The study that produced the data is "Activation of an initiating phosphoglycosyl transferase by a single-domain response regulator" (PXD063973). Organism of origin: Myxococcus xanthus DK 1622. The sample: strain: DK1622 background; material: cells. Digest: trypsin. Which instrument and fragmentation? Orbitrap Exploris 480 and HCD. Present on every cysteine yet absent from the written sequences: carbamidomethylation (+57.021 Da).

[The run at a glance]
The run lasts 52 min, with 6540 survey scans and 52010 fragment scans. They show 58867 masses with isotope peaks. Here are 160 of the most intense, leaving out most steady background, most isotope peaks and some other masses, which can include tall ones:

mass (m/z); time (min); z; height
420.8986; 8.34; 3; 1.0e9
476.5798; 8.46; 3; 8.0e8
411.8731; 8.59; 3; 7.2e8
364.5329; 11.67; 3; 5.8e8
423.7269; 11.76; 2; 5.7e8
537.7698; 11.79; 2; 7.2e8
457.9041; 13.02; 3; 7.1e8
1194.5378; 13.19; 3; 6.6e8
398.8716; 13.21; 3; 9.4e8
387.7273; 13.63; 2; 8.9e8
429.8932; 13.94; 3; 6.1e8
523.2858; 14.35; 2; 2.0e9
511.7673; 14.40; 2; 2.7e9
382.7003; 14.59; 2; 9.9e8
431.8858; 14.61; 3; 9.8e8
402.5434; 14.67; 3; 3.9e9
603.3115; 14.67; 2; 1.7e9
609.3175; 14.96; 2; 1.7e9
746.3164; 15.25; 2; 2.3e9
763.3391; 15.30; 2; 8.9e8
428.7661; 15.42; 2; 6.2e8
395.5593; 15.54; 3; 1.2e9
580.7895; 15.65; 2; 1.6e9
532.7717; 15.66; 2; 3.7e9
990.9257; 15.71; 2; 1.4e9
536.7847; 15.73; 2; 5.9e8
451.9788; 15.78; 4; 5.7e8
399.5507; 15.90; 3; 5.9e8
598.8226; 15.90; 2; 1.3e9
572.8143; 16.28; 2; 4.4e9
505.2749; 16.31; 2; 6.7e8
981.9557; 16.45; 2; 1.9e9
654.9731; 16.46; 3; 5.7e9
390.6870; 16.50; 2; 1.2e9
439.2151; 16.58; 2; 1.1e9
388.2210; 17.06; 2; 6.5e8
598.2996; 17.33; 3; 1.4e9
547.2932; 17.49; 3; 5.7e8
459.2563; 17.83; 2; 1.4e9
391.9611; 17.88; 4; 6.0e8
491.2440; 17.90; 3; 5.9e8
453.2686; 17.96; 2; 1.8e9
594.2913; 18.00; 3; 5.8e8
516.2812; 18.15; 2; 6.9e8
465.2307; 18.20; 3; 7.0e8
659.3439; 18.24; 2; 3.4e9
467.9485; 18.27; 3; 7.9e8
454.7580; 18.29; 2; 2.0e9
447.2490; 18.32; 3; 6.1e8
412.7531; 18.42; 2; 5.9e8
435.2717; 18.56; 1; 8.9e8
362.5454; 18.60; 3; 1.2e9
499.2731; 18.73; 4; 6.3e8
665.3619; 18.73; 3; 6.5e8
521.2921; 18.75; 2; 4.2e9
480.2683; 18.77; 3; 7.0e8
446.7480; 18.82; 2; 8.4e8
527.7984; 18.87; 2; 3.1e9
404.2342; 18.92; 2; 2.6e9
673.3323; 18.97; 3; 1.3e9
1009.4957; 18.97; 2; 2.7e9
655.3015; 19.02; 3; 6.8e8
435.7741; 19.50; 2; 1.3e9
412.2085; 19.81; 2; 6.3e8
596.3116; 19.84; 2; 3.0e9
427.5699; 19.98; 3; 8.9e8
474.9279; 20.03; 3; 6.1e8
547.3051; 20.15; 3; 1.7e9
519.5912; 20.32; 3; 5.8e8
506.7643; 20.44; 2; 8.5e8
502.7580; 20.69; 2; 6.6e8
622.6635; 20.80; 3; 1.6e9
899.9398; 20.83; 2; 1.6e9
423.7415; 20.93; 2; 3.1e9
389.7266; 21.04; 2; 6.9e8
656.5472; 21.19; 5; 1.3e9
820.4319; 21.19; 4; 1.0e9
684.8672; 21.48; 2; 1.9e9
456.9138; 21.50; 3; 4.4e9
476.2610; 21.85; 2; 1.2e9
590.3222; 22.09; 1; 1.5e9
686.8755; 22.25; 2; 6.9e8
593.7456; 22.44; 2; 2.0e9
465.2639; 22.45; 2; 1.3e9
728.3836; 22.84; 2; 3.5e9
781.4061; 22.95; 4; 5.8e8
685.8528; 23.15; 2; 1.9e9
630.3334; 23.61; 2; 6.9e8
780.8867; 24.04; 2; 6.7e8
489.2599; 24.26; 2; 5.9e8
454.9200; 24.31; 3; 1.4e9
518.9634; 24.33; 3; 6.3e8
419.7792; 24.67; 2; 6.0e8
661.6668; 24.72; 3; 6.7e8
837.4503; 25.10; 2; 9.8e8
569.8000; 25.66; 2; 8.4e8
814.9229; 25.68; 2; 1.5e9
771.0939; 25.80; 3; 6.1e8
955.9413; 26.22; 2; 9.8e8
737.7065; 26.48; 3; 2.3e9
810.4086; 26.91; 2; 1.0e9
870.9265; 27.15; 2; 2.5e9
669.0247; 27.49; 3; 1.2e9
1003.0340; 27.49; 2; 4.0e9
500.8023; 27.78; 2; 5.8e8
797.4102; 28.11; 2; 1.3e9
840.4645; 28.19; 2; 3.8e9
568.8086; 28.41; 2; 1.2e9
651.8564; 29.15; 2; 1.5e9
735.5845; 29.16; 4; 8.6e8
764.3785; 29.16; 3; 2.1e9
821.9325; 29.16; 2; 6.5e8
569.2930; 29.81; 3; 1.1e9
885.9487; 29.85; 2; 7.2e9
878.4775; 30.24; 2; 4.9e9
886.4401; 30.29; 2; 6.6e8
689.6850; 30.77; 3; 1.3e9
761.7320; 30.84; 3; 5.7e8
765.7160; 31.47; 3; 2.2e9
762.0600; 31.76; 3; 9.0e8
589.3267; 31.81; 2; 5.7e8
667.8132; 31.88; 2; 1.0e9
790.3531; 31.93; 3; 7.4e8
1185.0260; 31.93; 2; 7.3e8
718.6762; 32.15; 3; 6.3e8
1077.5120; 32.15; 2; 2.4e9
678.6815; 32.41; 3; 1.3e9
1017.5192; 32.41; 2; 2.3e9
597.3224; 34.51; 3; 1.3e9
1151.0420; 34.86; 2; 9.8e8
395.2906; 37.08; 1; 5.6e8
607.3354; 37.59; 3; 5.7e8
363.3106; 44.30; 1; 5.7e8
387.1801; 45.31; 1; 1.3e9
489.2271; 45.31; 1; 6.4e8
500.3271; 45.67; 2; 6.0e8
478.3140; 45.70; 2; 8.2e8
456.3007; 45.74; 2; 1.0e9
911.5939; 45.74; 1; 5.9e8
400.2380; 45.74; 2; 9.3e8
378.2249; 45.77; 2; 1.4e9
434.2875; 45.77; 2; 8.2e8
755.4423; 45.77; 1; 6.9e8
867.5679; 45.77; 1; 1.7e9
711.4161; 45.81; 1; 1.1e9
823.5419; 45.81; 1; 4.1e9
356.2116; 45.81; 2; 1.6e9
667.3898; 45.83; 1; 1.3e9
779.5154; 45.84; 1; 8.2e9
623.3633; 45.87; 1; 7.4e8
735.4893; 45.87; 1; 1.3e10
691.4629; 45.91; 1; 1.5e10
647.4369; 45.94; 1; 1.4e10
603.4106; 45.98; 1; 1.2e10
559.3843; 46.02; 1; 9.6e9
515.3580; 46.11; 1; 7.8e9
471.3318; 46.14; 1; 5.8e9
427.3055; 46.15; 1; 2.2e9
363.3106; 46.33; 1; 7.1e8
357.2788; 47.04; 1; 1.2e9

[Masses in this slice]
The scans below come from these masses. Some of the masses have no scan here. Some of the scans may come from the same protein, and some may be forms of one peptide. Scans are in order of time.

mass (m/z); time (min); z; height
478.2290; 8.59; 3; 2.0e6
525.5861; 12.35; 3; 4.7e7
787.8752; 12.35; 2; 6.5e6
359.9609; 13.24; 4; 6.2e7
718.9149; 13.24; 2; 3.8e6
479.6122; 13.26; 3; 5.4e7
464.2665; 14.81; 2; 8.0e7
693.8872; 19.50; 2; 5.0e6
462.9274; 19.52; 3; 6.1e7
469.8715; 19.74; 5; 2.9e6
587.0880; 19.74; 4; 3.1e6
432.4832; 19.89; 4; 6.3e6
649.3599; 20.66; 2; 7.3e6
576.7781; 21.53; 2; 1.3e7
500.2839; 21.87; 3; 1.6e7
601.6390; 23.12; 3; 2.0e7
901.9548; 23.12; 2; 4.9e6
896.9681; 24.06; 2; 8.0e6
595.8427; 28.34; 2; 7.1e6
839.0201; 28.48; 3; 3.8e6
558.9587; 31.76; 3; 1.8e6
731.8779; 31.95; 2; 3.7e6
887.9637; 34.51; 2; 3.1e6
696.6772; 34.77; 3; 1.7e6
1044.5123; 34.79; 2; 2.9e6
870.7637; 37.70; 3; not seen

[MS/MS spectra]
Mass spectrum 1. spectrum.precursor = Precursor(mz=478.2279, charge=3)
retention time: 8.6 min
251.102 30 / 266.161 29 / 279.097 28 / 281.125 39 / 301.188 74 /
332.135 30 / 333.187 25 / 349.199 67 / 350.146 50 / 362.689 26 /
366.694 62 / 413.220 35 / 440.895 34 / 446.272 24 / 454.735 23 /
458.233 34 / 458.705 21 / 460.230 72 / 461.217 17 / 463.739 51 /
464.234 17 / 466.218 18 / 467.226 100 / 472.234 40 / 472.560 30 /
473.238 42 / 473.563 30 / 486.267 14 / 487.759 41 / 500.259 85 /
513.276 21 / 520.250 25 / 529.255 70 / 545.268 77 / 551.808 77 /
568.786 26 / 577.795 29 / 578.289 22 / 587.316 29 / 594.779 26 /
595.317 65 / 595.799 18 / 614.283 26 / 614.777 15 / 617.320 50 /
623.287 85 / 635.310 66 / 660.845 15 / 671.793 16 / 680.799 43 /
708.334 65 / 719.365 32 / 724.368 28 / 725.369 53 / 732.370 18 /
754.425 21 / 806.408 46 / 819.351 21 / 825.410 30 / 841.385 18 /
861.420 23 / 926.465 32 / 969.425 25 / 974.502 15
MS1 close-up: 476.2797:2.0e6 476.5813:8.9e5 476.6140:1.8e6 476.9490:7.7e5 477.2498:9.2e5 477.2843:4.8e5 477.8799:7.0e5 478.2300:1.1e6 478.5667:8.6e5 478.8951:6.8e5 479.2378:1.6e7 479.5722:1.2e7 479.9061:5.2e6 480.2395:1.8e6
Interpreted peaks: 301.19 (y3 +PGK) | 486.27 (y5 +GQ) | 587.32 (y6 +T) | 724.37 (y7 +H) | 362.69 (y7++) | 825.41 (y8 +T) | 413.22 (y8++) | 926.47 (y9 +T) | 463.74 (y9++) | 513.28 (y10++ +V) | 577.80 (y11++ +E) | 635.31 (y12++ +D) | 279.10 (b2 +YD) | 454.74 (y9-H2O++) | 568.79 (y11-H2O++) | 251.10 (a2) | 472.56 (p-NH3+++)
Ranking:
1. YDEVTTHTGQPGK (secure, 99%)
Source protein: Phosphatidylserine decarboxylase proenzyme (psd, Q1D614)

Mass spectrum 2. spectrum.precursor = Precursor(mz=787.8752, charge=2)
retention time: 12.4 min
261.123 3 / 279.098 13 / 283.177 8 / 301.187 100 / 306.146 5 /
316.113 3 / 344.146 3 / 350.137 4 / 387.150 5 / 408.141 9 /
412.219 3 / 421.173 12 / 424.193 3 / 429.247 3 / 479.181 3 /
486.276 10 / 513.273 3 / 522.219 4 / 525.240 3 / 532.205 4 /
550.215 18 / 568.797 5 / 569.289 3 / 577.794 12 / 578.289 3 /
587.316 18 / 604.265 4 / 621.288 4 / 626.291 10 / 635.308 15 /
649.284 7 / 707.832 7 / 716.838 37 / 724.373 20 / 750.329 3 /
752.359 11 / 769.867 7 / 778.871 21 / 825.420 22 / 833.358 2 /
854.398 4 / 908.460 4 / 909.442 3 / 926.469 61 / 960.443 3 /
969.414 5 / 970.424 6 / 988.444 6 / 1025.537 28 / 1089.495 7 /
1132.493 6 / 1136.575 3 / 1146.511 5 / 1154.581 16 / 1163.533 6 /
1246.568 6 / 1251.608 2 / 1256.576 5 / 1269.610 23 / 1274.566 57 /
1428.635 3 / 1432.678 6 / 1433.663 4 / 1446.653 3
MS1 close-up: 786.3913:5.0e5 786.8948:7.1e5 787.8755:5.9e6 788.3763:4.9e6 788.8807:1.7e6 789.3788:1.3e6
Compared with scan 1, this peptide measures about 142.07 Da heavier. Recurring here: that scan's y3, y6, y7, y8, y9, y10++, y11++ and y12++. Moved by the same mass: scan 1's b2 to 421.17 (b4 here).
Interpreted peaks: 301.19 (y3 +PGK) | 429.25 (y4 +Q) | 587.32 (y6 +TG) | 724.37 (y7 +H) | 825.42 (y8 +T) | 926.47 (y9 +T) | 1025.54 (y10 +V) | 513.27 (y10++) | 1154.58 (y11 +E) | 577.79 (y11++) | 1269.61 (y12 +D) | 635.31 (y12++) | 1432.68 (y13 +Y) | 716.84 (y13++) | 752.36 (y14++ +A) | 306.15 (b3 +AAY) | 421.17 (b4 +D) | 550.22 (b5 +E) | 649.28 (b6 +V) | 750.33 (b7 +T) | 988.44 (b9 +TH) | 1089.50 (b10 +T) | 1146.51 (b11 +G) | 1274.57 (b12 +Q) | 1428.64 (b14 +PG) | 283.18 (y3-H2O) | 412.22 (y4-NH3) | 908.46 (y9-H2O) | 909.44 (y9-NH3) | 1136.58 (y11-H2O) | 1251.61 (y12-H2O) | 707.83 (y13-H2O++) | 532.21 (b5-H2O) | 970.42 (b9-H2O) | 522.22 (a5) | 621.29 (a6) | 960.44 (a9) | 1246.57 (a12) | 778.87 (p-H2O++) | 279.10 (int(YD)) | 344.15 (int(DEV)) | 350.14 (int(AYD)) | 408.14 (int(YDE)) | 424.19 (int(HTGQ)) | 479.18 (int(AYDE))
Ranking:
1. AAYDEVTTHTGQPGK (secure, 99%)
Source protein: Phosphatidylserine decarboxylase proenzyme (psd, Q1D614)

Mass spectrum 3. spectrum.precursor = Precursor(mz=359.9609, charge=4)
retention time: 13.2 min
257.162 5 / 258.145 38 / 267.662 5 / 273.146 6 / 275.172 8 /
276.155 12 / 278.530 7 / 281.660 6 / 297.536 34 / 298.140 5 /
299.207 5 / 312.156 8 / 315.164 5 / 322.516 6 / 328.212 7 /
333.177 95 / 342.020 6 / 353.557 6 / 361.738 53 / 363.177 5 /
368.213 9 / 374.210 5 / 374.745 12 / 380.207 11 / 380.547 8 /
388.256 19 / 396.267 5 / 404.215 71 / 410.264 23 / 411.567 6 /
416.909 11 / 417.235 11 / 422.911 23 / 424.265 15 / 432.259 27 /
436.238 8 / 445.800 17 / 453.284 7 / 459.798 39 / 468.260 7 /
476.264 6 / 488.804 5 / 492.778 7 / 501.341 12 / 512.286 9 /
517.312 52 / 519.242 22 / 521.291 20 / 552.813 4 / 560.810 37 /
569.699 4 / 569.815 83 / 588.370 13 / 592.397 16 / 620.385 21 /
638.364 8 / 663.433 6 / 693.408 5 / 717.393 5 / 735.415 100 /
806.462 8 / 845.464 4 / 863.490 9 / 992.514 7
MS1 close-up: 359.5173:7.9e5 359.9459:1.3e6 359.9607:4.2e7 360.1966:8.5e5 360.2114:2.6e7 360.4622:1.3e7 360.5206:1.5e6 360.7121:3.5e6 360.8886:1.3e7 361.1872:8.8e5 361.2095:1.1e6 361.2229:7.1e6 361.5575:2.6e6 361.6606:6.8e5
Interpreted peaks: 276.16 (y2 +EK) | 333.18 (y3 +G) | 404.22 (y4 +A) | 519.24 (y5 +D) | 436.24 (y8++ +RPV) | 492.78 (y9++ +L) | 521.29 (y10++ +G) | 569.82 (y11++ +P) | 422.91 (y12+++ +K) | 299.21 (b3 +GLK) | 453.28 (b5 +PG) | 361.74 (b7++ +LR) | 410.26 (b8++ +P) | 459.80 (b9++ +V) | 517.31 (b10++ +D) | 258.15 (y2-H2O) | 315.16 (y3-H2O) | 512.29 (y10-H2O++) | 560.81 (y11-H2O++) | 275.17 (b6-NH3++) | 312.16 (int(PVD)) | 424.27 (int(PGLR)) | 468.26 (int(RPVD)) | 620.39 (int(PGLRPV))
Ranking:
1. GLKPGLRPVDAGEK (secure, 99%)
Source protein: Phosphatidylserine decarboxylase proenzyme (psd, Q1D614)
Probable second peptide in the scan: KHNLSLLQK, 3+, precursor 360.89. Ions: 380.21 (b3) | 388.26 (y3) | 501.34 (y4) | 588.37 (y5) | 693.41 (b6)

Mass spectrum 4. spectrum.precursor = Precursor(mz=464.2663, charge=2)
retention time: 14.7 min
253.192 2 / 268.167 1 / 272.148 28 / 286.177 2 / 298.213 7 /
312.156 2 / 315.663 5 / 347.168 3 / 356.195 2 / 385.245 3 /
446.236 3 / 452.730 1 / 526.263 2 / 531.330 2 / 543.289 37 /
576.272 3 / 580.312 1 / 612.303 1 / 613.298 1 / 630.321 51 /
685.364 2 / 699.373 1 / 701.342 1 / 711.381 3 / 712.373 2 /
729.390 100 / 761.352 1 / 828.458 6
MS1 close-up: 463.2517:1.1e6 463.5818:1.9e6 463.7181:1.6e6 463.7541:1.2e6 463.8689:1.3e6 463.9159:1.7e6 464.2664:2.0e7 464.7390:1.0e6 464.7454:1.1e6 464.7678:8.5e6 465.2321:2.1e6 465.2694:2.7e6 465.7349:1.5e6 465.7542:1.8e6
Interpreted peaks: 347.17 (y3 +DGR) | 446.24 (y4 +V) | 543.29 (y5 +P) | 272.15 (y5++) | 630.32 (y6 +S) | 315.66 (y6++) | 729.39 (y7 +V) | 828.46 (y8 +V) | 298.21 (b3 +VVV) | 385.25 (b4 +S) | 526.26 (y5-NH3) | 613.30 (y6-NH3) | 711.38 (y7-H2O) | 356.20 (y7-H2O++) | 268.17 (int(VVS-H2O)) | 286.18 (int(VVS)) | 312.16 (int(PVD))
Ranking:
1. VVVSPVDGR (secure, 99%)
Source protein: Phosphatidylserine decarboxylase proenzyme (psd, Q1D614)

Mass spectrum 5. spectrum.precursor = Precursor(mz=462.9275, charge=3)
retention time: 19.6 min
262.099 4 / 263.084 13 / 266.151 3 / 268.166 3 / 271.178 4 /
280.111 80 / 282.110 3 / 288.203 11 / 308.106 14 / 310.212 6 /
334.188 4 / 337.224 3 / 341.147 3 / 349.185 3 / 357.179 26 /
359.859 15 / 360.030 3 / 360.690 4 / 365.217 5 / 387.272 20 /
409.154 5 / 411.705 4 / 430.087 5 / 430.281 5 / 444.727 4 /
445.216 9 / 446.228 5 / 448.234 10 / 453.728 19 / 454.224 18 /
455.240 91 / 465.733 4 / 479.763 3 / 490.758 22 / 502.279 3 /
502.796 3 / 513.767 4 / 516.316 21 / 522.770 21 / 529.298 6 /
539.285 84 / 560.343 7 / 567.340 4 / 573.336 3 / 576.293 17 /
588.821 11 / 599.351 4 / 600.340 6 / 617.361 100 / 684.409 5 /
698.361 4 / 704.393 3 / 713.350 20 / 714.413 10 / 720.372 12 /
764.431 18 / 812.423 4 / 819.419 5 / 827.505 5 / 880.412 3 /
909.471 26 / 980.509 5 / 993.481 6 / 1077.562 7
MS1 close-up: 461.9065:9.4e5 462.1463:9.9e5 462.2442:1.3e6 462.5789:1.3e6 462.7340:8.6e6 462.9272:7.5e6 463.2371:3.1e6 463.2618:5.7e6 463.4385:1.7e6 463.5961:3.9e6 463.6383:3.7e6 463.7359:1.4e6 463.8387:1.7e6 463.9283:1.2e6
Interpreted peaks: 448.23 (y4) | 576.29 (y5 +Q) | 713.35 (y6 +H) | 357.18 (y6++) | 812.42 (y7 +V) | 909.47 (y8 +P) | 455.24 (y8++) | 980.51 (y9 +A) | 490.76 (y9++) | 1077.56 (y10 +P) | 539.29 (y10++) | 359.86 (y10+++) | 588.82 (y11++ +V) | 310.21 (b3 +LPV) | 266.15 (int(PAP)) | 268.17 (int(VPA)) | 334.19 (int(PVH)) | 365.22 (int(PVPA)) | 502.28 (int(PAPVH))
Ranking:
1. LPVPAPVHQAAMR (secure, 99%)
Source protein: Phosphatidylserine decarboxylase proenzyme (psd, Q1D614)

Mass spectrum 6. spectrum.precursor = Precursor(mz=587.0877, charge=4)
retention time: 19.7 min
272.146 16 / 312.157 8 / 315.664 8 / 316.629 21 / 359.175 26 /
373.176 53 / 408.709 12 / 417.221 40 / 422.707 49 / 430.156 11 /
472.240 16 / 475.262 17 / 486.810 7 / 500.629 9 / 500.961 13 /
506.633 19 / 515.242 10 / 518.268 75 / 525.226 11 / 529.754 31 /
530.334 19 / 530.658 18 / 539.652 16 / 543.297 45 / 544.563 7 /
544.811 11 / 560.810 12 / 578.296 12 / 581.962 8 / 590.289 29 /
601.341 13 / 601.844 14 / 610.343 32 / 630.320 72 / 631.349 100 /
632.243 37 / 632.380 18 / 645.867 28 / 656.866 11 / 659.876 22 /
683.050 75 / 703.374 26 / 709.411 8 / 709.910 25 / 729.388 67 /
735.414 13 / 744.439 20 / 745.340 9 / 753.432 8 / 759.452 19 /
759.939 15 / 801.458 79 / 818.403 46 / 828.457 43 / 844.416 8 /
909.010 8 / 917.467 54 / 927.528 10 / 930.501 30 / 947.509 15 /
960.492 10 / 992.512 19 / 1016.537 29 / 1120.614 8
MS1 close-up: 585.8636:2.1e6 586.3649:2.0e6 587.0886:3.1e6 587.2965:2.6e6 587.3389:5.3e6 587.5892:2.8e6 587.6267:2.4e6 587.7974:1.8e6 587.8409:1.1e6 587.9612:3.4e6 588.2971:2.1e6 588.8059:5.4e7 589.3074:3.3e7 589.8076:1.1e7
Against scan 4, the neutral mass is about 1417.80 Da heavier. Shared peaks include scan 4's y5, y5++, y6, y6++, y7 and y8.
Interpreted peaks: 543.30 (y5) | 272.15 (y5++) | 630.32 (y6 +S) | 315.66 (y6++) | 729.39 (y7 +V) | 828.46 (y8 +V) | 927.53 (y9 +V) | 656.87 (y13++) | 683.05 (y20+++) | 544.56 (y21++++ +K) | 645.87 (b13++) | 709.91 (b14++ +K) | 759.45 (b15++ +V) | 506.63 (b15+++) | 539.65 (b16+++ +V) | 312.16 (int(PVD)) | 544.81 (y21++++ 13C)
Ranking:
1. GLKPGLRPVDAGEKVVVSPVDGR (probable, 90%)
Source protein: Phosphatidylserine decarboxylase proenzyme (psd, Q1D614)
Probable second peptide in the scan: DQHNHIVVDLDNVSR, 3+, precursor 587.63. Ions: 475.26 (y4) | 590.29 (y5) | 703.37 (y6) | 745.34 (b6) | 818.40 (y7) | 917.47 (y8) | 1016.54 (y9)

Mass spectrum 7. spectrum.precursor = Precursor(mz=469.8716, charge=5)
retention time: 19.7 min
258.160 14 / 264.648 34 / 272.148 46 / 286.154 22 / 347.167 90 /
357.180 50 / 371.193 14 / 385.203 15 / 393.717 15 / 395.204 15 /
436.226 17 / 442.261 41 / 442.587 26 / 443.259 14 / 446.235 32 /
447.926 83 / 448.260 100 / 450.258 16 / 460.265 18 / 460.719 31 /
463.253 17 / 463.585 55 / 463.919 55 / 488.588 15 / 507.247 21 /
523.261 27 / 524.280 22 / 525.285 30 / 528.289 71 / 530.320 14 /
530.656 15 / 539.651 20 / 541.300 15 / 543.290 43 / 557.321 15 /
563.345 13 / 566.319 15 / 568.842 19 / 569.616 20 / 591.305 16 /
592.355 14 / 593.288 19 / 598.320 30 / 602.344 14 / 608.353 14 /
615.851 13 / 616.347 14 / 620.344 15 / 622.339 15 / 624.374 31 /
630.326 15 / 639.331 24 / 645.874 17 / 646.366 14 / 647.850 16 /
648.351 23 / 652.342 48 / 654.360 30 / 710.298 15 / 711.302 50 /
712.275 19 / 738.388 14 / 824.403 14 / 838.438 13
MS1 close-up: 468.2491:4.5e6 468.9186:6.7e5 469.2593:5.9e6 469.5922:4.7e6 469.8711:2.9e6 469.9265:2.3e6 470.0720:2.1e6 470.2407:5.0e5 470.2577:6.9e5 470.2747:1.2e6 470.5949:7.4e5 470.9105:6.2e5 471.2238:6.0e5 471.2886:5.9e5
The same neutral mass as scan 6, at another charge and at about the same time. Shared peaks include scan 6's b13++, b16+++, y5, y5++ and y6.
Interpreted peaks: 347.17 (y3 +DGR) | 446.24 (y4 +V) | 543.29 (y5 +P) | 272.15 (y5++) | 630.33 (y6 +S) | 645.87 (b13++) | 539.65 (b16+++ +KVV) | 525.29 (y5-H2O) | 647.85 (y13-H2O++) | 648.35 (y13-NH3++)
Ranking:
1. GLKPGLRPVDAGEKVVVSPVDGR (probable, 90%)
Source protein: Phosphatidylserine decarboxylase proenzyme (psd, Q1D614)

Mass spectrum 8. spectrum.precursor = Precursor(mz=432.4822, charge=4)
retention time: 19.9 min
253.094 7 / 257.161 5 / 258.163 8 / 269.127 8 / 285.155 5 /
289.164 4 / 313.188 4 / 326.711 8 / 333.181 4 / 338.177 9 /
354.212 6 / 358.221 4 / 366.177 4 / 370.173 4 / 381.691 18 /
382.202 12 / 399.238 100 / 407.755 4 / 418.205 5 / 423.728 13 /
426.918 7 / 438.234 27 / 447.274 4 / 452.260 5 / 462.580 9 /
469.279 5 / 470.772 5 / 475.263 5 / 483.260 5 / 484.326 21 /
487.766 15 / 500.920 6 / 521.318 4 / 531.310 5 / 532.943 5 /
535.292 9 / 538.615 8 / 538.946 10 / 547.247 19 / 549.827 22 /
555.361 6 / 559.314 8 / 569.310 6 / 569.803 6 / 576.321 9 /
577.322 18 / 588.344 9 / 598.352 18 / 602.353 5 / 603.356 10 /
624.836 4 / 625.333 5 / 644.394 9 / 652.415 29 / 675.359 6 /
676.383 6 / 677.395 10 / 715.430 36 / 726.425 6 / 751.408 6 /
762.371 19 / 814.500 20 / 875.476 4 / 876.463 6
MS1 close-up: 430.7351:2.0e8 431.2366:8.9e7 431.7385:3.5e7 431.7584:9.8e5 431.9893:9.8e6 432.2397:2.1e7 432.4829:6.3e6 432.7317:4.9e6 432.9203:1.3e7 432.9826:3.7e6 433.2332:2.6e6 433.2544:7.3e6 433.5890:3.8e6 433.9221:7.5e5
Interpreted peaks: 484.33 (y4) | 555.36 (y5 +A) | 652.42 (y6 +P) | 326.71 (y6++) | 452.26 (y8++ +NH) | 559.31 (y10++ +VD) | 624.84 (y11++ +M) | 462.58 (y12+++ +H) | 500.92 (y13+++ +D) | 538.62 (y14+++ +L) | 257.16 (y2-NH3) | 538.95 (y14+++ 13C) | 625.33 (y11++ 13C)
Ranking:
1. LLDHMVDNHPAPIVR (secure, 99%)
Source protein: GTPase Der (der, Q1D5X5)
Probable second peptide in the scan: TPGNIVAIRPMK, 3+, precursor 432.92. Ions: 370.17 (b4) | 483.26 (b5) | 531.31 (y4) | 644.39 (y5) | 715.43 (y6) | 814.50 (y7)

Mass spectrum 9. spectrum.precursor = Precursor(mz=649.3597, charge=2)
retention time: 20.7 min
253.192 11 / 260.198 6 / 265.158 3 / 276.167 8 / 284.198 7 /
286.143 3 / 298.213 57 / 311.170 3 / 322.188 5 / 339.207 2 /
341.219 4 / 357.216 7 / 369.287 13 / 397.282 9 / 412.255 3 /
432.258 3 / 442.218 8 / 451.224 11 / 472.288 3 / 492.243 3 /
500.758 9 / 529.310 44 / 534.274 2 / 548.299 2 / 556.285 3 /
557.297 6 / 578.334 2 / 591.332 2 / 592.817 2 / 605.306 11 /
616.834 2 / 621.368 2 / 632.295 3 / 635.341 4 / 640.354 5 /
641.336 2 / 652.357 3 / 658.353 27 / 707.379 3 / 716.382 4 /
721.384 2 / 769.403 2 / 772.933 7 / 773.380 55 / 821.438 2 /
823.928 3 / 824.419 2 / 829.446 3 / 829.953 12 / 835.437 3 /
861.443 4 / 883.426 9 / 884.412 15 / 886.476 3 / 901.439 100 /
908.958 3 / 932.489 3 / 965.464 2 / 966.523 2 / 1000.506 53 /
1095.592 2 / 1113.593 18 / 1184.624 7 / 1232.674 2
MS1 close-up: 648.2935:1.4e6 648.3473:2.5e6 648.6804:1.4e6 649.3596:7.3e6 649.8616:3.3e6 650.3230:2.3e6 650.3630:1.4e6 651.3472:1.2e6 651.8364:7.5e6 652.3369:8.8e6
Interpreted peaks: 276.17 (y2 +TR) | 432.26 (y4 +GV) | 529.31 (y5 +P) | 658.35 (y6 +E) | 773.38 (y7 +D) | 901.44 (y8 +Q) | 451.22 (y8++) | 1000.51 (y9 +V) | 500.76 (y9++) | 1113.59 (y10 +L) | 557.30 (y10++) | 1184.62 (y11 +A) | 592.82 (y11++) | 298.21 (b3 +IAL) | 397.28 (b4 +V) | 769.40 (b7 +QDE) | 883.43 (y8-H2O) | 884.41 (y8-NH3) | 442.22 (y8-H2O++) | 492.24 (y9-NH3++) | 548.30 (y10-H2O++) | 369.29 (a4) | 284.20 (int(ALV)) | 341.22 (int(LVQ)) | 412.26 (int(ALVQ))
Ranking:
1. IALVQDEPGVTR (secure, 99%)
Source protein: GTPase Der (der, Q1D5X5)

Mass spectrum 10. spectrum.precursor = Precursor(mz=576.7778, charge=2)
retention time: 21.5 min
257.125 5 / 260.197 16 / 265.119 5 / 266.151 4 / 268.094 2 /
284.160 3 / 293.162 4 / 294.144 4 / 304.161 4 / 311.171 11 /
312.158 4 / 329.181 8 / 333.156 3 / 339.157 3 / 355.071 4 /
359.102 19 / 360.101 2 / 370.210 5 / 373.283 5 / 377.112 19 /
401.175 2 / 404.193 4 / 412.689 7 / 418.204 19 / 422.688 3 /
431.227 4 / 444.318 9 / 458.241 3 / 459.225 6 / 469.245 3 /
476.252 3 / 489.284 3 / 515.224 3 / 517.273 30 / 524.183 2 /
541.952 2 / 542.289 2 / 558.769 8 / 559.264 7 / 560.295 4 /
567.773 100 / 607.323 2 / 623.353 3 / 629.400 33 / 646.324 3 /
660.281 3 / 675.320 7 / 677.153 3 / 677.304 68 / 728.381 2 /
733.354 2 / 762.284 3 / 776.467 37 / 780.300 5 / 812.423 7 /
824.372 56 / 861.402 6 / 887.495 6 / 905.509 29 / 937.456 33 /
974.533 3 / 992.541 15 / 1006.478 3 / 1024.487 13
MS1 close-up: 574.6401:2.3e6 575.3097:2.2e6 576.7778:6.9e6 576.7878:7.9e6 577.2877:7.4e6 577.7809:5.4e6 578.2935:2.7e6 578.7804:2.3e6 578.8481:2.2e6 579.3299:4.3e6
Interpreted peaks: 304.16 (y2 +ER) | 418.20 (y3 +N) | 517.27 (y4 +V) | 677.30 (y5 +C) | 339.16 (y5++) | 824.37 (y6 +F) | 412.69 (y6++) | 937.46 (y7 +L) | 1024.49 (y8 +S) | 329.18 (b3 +QSL) | 476.25 (b4 +F) | 401.18 (y3-NH3) | 660.28 (y5-NH3) | 1006.48 (y8-H2O) | 311.17 (b3-H2O) | 312.16 (b3-NH3) | 458.24 (b4-H2O) | 459.23 (b4-NH3) | 567.77 (p-H2O++)
Ranking:
1. QSLFCVNER (secure, 99%)
Source protein: Phosphatidylserine decarboxylase proenzyme (psd, Q1D614)
Probable second peptide in the scan: CSEFGQAIIK, 2+, precursor 576.79. Ions: 260.20 (y2) | 373.28 (y3) | 377.11 (b3) | 444.32 (y4) | 524.18 (b4) | 629.40 (y6) | 776.47 (y7) | 780.30 (b7) | 905.51 (y8) | 992.54 (y9)

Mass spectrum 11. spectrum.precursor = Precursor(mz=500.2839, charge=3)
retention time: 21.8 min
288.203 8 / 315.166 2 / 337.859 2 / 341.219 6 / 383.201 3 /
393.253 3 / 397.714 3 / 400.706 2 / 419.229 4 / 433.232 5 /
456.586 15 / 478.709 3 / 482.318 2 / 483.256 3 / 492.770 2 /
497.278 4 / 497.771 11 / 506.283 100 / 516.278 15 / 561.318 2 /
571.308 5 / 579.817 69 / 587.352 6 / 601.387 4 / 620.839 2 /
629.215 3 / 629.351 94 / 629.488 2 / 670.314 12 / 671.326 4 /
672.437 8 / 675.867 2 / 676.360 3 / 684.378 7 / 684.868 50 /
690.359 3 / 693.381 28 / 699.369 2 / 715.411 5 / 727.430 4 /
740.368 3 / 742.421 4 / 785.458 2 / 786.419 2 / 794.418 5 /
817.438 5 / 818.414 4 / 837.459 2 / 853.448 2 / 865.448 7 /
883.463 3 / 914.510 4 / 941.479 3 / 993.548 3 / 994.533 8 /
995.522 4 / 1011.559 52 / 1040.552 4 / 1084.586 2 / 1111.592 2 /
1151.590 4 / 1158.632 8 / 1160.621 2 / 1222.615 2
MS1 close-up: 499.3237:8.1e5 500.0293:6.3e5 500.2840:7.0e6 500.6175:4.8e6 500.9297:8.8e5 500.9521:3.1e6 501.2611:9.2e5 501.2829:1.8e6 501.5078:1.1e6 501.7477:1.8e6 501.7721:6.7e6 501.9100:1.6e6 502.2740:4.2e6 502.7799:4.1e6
Interpreted peaks: no assignments
Ranking: no peptide assigned

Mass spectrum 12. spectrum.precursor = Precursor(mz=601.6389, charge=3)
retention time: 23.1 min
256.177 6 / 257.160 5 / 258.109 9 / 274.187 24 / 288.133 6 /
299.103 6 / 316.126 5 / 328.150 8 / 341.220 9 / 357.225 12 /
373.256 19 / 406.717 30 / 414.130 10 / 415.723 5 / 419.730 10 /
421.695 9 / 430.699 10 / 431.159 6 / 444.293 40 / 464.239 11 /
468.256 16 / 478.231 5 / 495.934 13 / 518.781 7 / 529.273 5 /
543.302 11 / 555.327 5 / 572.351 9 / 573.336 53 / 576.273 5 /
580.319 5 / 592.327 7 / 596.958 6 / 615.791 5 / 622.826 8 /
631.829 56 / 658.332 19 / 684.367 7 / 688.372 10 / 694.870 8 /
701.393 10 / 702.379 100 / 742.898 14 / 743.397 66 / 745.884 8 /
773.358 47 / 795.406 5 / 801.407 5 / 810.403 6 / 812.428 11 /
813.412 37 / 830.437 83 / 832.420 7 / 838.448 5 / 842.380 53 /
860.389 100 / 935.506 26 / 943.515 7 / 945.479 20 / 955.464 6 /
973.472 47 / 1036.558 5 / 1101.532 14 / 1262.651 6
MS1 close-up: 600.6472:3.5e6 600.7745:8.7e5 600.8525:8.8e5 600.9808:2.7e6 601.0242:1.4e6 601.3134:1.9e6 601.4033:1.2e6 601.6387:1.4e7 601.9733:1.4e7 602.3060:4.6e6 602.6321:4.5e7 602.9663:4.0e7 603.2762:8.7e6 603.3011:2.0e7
Interpreted peaks: 274.19 (y2 +VR) | 373.26 (y3 +V) | 444.29 (y4 +A) | 573.34 (y5 +E) | 702.38 (y6 +E) | 830.44 (y7 +Q) | 415.72 (y7++) | 943.52 (y8 +L) | 256.18 (b2 +RV) | 357.23 (b3 +T) | 543.30 (b4 +W) | 658.33 (b5 +D) | 773.36 (b6 +D) | 860.39 (b7 +S) | 430.70 (b7++) | 973.47 (b8 +L) | 1101.53 (b9 +Q) | 615.79 (b10++ +E) | 257.16 (y2-NH3) | 555.33 (y5-H2O) | 684.37 (y6-H2O) | 812.43 (y7-H2O) | 813.41 (y7-NH3) | 406.72 (y7-H2O++) | 842.38 (b7-H2O) | 421.70 (b7-H2O++) | 955.46 (b8-H2O) | 478.23 (b8-H2O++) | 945.48 (a8) | 258.11 (int(QE)) | 288.13 (int(TW))
Ranking:
1. RVTWDDSLQEEAVVR (secure, 99%)
Source protein: Phosphatidylserine decarboxylase proenzyme (psd, Q1D614)
Probable second peptide in the scan: WEDLPETPHEGAGVLR, 3+, precursor 602.63. Ions: 431.16 (b3) | 572.35 (y6) | 701.39 (y7) | 838.45 (y8) | 935.51 (y9) | 1036.56 (y10) | 1262.65 (y12)

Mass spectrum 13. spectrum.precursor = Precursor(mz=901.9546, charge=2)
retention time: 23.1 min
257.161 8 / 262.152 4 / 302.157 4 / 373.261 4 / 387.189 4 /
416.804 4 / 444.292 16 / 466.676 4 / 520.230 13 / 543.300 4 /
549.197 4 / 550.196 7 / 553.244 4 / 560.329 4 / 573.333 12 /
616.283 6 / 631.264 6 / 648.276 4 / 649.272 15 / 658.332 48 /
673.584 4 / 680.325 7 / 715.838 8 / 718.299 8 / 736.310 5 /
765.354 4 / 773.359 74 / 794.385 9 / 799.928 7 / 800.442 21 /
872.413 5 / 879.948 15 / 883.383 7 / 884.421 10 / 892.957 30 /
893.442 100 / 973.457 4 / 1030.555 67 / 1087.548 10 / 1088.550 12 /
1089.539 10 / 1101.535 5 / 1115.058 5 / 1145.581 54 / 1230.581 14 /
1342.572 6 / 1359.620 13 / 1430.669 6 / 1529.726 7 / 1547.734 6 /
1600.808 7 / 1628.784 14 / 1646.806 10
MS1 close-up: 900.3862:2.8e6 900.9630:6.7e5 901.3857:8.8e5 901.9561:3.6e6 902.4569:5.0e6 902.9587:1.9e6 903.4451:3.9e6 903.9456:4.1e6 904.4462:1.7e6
Same neutral mass as scan 12, in a different charge state and at about the same time. Shared peaks include that scan's b4, b5, b6, b8, b9, y3, y4 and y5.
Interpreted peaks: 373.26 (y3 +VVR) | 444.29 (y4 +A) | 573.33 (y5 +E) | 1030.56 (y9) | 1145.58 (y10 +D) | 1547.73 (y13 +TWD) | 1646.81 (y14 +V) | 543.30 (b4) | 658.33 (b5 +D) | 773.36 (b6 +D) | 973.46 (b8 +SL) | 1101.54 (b9 +Q) | 1230.58 (b10 +E) | 1359.62 (b11 +E) | 680.33 (b11++) | 1430.67 (b12 +A) | 715.84 (b12++) | 1529.73 (b13 +V) | 765.35 (b13++) | 1628.78 (b14 +V) | 257.16 (y2-NH3) | 1342.57 (b11-NH3) | 1600.81 (a14) | 892.96 (p-H2O++) | 893.44 (p-NH3++)
Ranking:
1. RVTWDDSLQEEAVVR (secure, 99%)
Source protein: Phosphatidylserine decarboxylase proenzyme (psd, Q1D614)

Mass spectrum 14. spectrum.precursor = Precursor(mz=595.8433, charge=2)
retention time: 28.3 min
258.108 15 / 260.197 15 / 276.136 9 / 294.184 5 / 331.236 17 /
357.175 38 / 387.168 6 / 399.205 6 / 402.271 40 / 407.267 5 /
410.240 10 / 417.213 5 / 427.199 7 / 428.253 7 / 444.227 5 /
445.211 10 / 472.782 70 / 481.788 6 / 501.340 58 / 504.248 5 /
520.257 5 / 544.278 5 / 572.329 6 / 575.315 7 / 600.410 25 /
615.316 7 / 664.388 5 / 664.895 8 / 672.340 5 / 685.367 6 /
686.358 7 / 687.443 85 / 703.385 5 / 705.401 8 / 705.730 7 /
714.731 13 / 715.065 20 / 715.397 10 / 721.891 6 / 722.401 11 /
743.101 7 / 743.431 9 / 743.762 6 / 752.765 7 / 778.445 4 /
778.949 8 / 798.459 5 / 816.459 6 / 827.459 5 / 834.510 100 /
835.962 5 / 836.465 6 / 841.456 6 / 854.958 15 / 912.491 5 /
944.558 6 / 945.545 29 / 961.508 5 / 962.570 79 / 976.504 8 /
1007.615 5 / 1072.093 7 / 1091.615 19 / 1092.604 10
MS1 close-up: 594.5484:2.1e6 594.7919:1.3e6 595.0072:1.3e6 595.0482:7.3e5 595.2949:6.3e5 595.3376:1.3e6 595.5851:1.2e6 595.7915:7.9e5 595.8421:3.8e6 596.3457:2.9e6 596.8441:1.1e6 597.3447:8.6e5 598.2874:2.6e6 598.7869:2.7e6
Interpreted peaks: 260.20 (y2 +LK) | 331.24 (y3 +A) | 402.27 (y4 +A) | 501.34 (y5 +V) | 600.41 (y6 +V) | 687.44 (y7 +S) | 834.51 (y8 +F) | 962.57 (y9 +Q) | 481.79 (y9++) | 1091.62 (y10 +E) | 357.18 (b3 +VEQ) | 504.25 (b4 +F) | 944.56 (y9-H2O) | 945.55 (y9-NH3) | 472.78 (y9-H2O++) | 672.34 (b6-H2O) | 258.11 (int(EQ)) | 276.14 (int(QF))
Ranking:
1. VEQFSVVAALK (secure, 99%)
Source protein: GTPase Der (der, Q1D5X5)

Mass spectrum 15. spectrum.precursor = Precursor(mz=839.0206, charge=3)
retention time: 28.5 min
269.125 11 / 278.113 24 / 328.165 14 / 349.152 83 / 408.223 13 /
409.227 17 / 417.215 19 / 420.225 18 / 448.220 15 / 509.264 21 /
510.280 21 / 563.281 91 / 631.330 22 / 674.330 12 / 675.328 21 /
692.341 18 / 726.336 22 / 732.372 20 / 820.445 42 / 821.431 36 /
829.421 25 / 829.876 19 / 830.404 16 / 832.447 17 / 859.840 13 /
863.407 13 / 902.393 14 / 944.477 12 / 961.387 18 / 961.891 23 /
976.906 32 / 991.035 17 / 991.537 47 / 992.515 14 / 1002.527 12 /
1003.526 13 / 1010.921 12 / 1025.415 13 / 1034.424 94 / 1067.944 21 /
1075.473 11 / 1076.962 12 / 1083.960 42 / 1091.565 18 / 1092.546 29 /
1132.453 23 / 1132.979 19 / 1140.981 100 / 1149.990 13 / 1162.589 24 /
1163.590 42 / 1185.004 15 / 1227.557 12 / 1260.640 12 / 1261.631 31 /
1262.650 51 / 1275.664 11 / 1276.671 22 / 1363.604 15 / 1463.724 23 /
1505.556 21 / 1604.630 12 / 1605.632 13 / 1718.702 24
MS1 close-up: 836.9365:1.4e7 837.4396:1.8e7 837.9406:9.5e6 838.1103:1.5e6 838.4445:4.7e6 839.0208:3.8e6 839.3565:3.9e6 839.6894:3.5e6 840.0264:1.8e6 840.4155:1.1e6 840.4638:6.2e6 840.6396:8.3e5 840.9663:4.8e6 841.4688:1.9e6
Interpreted peaks: 563.28 (y5) | 726.34 (y6 +Y) | 863.41 (y7 +H) | 1363.60 (y11) | 1034.42 (y17++) | 1083.96 (y18++ +V) | 1140.98 (y19++ +N) | 349.15 (b3 +AYN) | 448.22 (b4 +V) | 976.91 (b16++) | 1025.42 (b17++ +P) | 1185.00 (b20++ +TFA) | 902.39 (y15-H2O++) | 1132.45 (y19-NH3++) | 420.23 (a4) | 417.22 (int(PTFA))
Ranking:
1. AYNVDMEEAEHSFEHYPTFAQ (probable, 90%)
Source protein: Phosphatidylserine decarboxylase proenzyme (psd, Q1D614)

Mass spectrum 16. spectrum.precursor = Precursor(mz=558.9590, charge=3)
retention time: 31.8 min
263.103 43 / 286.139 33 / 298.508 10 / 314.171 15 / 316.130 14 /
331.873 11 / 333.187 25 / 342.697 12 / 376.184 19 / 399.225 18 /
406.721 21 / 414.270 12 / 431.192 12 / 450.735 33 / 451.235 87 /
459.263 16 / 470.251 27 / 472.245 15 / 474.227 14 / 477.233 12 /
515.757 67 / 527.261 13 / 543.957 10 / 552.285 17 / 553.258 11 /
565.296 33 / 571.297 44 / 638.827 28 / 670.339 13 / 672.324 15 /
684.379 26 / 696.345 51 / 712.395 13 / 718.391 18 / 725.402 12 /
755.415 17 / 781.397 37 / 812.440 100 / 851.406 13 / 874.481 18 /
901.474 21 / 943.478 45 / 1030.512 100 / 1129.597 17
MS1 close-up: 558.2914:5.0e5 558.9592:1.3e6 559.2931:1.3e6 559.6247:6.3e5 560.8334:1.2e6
Interpreted peaks: 333.19 (y3 +SAR) | 470.25 (y4 +H) | 571.30 (y5 +T) | 684.38 (y6 +L) | 342.70 (y6++) | 755.42 (y7 +A) | 812.44 (y8 +G) | 406.72 (y8++) | 943.48 (y9 +M) | 472.25 (y9++) | 1030.51 (y10 +S) | 515.76 (y10++) | 1129.60 (y11 +V) | 565.30 (y11++) | 638.83 (y12++ +F) | 696.35 (y13++ +D) | 781.40 (y15++ +GI) | 399.23 (b4) | 263.10 (int(DF)) | 286.14 (int(GID))
Ranking:
1. LGIDFVSMGALTHSAR (secure, 99%)
Source protein: Probable nicotinate-nucleotide pyrophosphorylase [carboxylating] (nadC, Q1D3Z3)

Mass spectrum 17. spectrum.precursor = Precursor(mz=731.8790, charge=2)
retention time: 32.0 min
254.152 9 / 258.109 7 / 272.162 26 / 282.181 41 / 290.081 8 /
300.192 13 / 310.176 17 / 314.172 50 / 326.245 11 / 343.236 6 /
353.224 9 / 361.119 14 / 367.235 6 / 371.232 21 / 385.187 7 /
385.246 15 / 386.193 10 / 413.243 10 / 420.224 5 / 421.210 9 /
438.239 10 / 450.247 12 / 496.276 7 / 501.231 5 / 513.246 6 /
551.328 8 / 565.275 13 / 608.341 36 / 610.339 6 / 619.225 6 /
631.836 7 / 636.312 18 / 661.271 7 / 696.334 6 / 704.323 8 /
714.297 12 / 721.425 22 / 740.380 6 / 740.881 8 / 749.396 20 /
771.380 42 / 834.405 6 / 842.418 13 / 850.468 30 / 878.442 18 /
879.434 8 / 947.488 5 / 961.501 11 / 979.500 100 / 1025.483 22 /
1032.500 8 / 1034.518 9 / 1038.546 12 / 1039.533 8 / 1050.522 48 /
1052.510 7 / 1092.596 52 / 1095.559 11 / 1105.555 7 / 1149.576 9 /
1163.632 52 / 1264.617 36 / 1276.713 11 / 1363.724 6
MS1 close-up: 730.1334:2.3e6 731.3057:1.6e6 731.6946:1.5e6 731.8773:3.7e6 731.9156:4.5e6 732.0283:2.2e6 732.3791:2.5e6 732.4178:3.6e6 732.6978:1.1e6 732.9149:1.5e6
Interpreted peaks: 450.25 (y3 +QFR) | 565.28 (y4 +D) | 636.31 (y5 +A) | 749.40 (y6 +L) | 878.44 (y7 +E) | 1050.52 (y9 +AT) | 1264.62 (y11 +DV) | 314.17 (b3 +VVD) | 413.24 (b4 +V) | 385.25 (a4) | 254.15 (int(VAT-H2O)) | 272.16 (int(VAT))
Ranking:
1. VVDVATELADQFR (secure, 99%)
Source protein: GTPase Der (der, Q1D5X5)
Probable second peptide in the scan: VSIALEELGLQYK, 2+, precursor 731.92. Ions: 300.19 (b3) | 310.18 (y2) | 371.23 (b4) | 438.24 (y3) | 608.34 (y5) | 721.43 (y6) | 850.47 (y7) | 1092.60 (y9) | 1163.63 (y10) | 1276.71 (y11)

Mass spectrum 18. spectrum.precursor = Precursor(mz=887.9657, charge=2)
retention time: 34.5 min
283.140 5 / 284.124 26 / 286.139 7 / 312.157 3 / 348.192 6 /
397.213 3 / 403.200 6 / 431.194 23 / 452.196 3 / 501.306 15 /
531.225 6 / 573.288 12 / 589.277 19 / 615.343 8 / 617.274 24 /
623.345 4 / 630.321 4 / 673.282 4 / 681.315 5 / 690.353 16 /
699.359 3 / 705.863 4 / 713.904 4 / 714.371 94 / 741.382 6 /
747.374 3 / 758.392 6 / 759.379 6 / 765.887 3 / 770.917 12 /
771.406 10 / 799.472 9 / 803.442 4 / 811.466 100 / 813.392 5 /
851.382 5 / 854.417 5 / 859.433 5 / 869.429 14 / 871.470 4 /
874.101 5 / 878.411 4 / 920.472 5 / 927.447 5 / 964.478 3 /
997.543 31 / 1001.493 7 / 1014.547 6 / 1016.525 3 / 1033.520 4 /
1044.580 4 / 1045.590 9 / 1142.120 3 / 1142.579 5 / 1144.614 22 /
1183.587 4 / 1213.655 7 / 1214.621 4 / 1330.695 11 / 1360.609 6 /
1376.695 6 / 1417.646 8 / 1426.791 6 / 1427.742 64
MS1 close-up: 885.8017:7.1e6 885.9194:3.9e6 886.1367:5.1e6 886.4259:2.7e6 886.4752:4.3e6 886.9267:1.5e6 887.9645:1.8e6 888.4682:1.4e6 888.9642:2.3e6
Interpreted peaks: 501.31 (y5) | 615.34 (y6 +N) | 811.47 (y8 +PV) | 997.54 (y9 +W) | 1144.61 (y10 +F) | 1330.70 (y12 +GE) | 1427.74 (y13 +P) | 714.37 (y13++) | 770.92 (y14++ +I) | 348.19 (b3 +AYI) | 705.86 (y13-NH3++) | 1142.58 (b10-H2O) | 283.14 (int(NPA)) | 284.12 (int(PGE)) | 431.19 (int(PGEF)) | 617.27 (int(PGEFW))
Ranking:
1. AYIPGEFWPVNPASVK (secure, 99%)
Source protein: Phosphatidylserine decarboxylase proenzyme (psd, Q1D614)

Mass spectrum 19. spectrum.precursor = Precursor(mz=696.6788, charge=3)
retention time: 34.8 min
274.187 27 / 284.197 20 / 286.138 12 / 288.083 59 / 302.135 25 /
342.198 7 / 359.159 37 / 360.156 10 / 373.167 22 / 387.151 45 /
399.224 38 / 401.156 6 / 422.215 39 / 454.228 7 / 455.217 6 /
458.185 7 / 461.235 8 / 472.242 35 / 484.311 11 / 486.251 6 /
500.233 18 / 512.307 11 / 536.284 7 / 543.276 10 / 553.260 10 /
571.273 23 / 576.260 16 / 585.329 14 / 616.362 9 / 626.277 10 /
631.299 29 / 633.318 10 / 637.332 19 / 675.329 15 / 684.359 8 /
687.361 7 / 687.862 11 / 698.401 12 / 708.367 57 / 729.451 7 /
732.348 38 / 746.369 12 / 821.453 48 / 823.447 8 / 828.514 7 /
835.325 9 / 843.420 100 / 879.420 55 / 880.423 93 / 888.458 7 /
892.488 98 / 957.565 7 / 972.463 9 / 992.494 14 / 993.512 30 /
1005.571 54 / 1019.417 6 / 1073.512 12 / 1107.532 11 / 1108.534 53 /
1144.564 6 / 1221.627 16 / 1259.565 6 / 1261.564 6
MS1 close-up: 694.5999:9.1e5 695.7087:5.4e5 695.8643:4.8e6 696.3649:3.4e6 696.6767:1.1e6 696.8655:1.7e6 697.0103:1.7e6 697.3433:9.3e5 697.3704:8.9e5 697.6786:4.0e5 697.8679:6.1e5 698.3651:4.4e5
Interpreted peaks: 461.24 (y4) | 576.26 (y5 +D) | 675.33 (y6 +V) | 746.37 (y7 +A) | 843.42 (y8 +P) | 422.22 (y8++) | 972.46 (y9 +E) | 1073.51 (y10 +T) | 1144.56 (y11 +A) | 1259.57 (y12 +D) | 302.14 (b3 +SDV) | 373.17 (b4 +A) | 472.24 (b5 +V) | 585.33 (b6 +L) | 698.40 (b7 +L) | 992.49 (y19-NH3++) | 454.23 (b5-H2O) | 286.14 (int(DVA)) | 360.16 (int(LMD)) | 458.19 (int(VDQD)) | 626.28 (int(PAVDQD))
Ranking:
1. SDVAVLLMDATEPAVDQDAK (secure, 99%)
Source protein: GTPase Der (der, Q1D5X5)
Probable second peptide in the scan: GLLDIFTGGSGPEK, 2+, precursor 695.86. Ions: 284.20 (b3) | 399.22 (b4) | 512.31 (b5) | 732.35 (y8) | 879.42 (y9) | 1107.53 (y11)

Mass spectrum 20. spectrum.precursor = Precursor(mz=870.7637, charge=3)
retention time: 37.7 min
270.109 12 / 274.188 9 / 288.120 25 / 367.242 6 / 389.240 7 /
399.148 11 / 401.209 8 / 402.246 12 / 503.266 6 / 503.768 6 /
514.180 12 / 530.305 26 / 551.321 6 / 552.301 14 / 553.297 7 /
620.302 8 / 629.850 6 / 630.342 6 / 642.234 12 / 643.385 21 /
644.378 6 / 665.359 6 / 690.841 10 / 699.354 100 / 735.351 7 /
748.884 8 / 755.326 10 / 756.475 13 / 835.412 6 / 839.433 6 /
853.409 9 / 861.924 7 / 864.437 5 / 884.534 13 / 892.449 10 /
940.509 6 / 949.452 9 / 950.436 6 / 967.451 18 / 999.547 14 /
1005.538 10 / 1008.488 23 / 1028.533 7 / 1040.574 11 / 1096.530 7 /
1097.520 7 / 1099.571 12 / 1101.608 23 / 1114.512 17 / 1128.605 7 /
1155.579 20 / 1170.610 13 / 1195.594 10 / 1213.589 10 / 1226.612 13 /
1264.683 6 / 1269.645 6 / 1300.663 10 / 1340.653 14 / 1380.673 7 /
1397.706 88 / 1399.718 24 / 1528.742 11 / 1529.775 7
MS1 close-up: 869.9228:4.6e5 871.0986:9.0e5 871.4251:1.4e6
Interpreted peaks: 274.19 (y2 +VR) | 402.25 (y3 +Q) | 530.31 (y4 +Q) | 643.39 (y5 +L) | 756.48 (y6 +L) | 884.53 (y7 +Q) | 999.55 (y8 +D) | 1128.61 (y9 +E) | 1300.66 (y11 +GD) | 1397.71 (y12 +P) | 699.35 (y12++) | 748.88 (y13++ +V) | 853.41 (b7) | 967.45 (b9 +GG) | 1114.51 (b10 +F) | 1213.59 (b11 +V) | 1226.61 (y10-NH3) | 1380.67 (y12-NH3) | 690.84 (y12-NH3++) | 620.30 (b5-NH3) | 835.41 (b7-H2O) | 949.45 (b9-H2O) | 950.44 (b9-NH3) | 1096.53 (b10-H2O) | 1195.59 (b11-H2O) | 270.11 (int(PGD)) | 399.15 (int(PGDE)) | 514.18 (int(PGDED)) | 642.23 (int(PGDEDQ))
Ranking:
1. QFTFIDTGGFVPGDEDQLLQQVR (secure, 99%)
Source protein: GTPase Der (der, Q1D5X5)

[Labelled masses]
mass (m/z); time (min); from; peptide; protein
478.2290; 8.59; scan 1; YDEVTTHTGQPGK; psd
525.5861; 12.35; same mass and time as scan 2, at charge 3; AAYDEVTTHTGQPGK; psd
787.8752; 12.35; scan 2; AAYDEVTTHTGQPGK; psd
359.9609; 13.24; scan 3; GLKPGLRPVDAGEK; psd
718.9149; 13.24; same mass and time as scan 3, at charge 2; GLKPGLRPVDAGEK; psd
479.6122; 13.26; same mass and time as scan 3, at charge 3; GLKPGLRPVDAGEK; psd
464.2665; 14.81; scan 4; VVVSPVDGR; psd
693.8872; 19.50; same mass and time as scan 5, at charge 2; LPVPAPVHQAAMR; psd
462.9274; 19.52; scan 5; LPVPAPVHQAAMR; psd
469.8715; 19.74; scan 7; GLKPGLRPVDAGEKVVVSPVDGR; psd
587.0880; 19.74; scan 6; GLKPGLRPVDAGEKVVVSPVDGR; psd
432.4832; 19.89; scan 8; LLDHMVDNHPAPIVR; der
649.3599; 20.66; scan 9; IALVQDEPGVTR; der
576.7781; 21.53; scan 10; QSLFCVNER; psd
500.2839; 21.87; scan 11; no label; -
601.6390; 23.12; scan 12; RVTWDDSLQEEAVVR; psd
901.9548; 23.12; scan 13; RVTWDDSLQEEAVVR; psd
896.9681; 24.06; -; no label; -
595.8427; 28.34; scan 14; VEQFSVVAALK; der
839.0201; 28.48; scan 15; AYNVDMEEAEHSFEHYPTFAQ; psd
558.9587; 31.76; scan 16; LGIDFVSMGALTHSAR; nadC
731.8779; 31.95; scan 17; VVDVATELADQFR; der
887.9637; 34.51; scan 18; AYIPGEFWPVNPASVK; psd
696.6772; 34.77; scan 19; SDVAVLLMDATEPAVDQDAK; der
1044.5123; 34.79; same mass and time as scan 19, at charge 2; SDVAVLLMDATEPAVDQDAK; der
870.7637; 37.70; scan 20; QFTFIDTGGFVPGDEDQLLQQVR; der

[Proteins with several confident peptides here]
- Scans 1, 2, 3, 4, 5, 6, 7, 10, 12, 13, 15 and 18: 10 peptides of Phosphatidylserine decarboxylase proenzyme (psd, Q1D614). These scans cover residues 28-40, 45-65, 70-92, 157-172, 175-183, 210-224 and 257-271 of its 280 residues.
- Scans 8, 9, 14, 17, 19 and 20: 6 peptides of GTPase Der (der, Q1D5X5). These scans cover residues 27-38, 51-73, 250-260, 265-284, 346-358 and 369-383 of its 459 residues.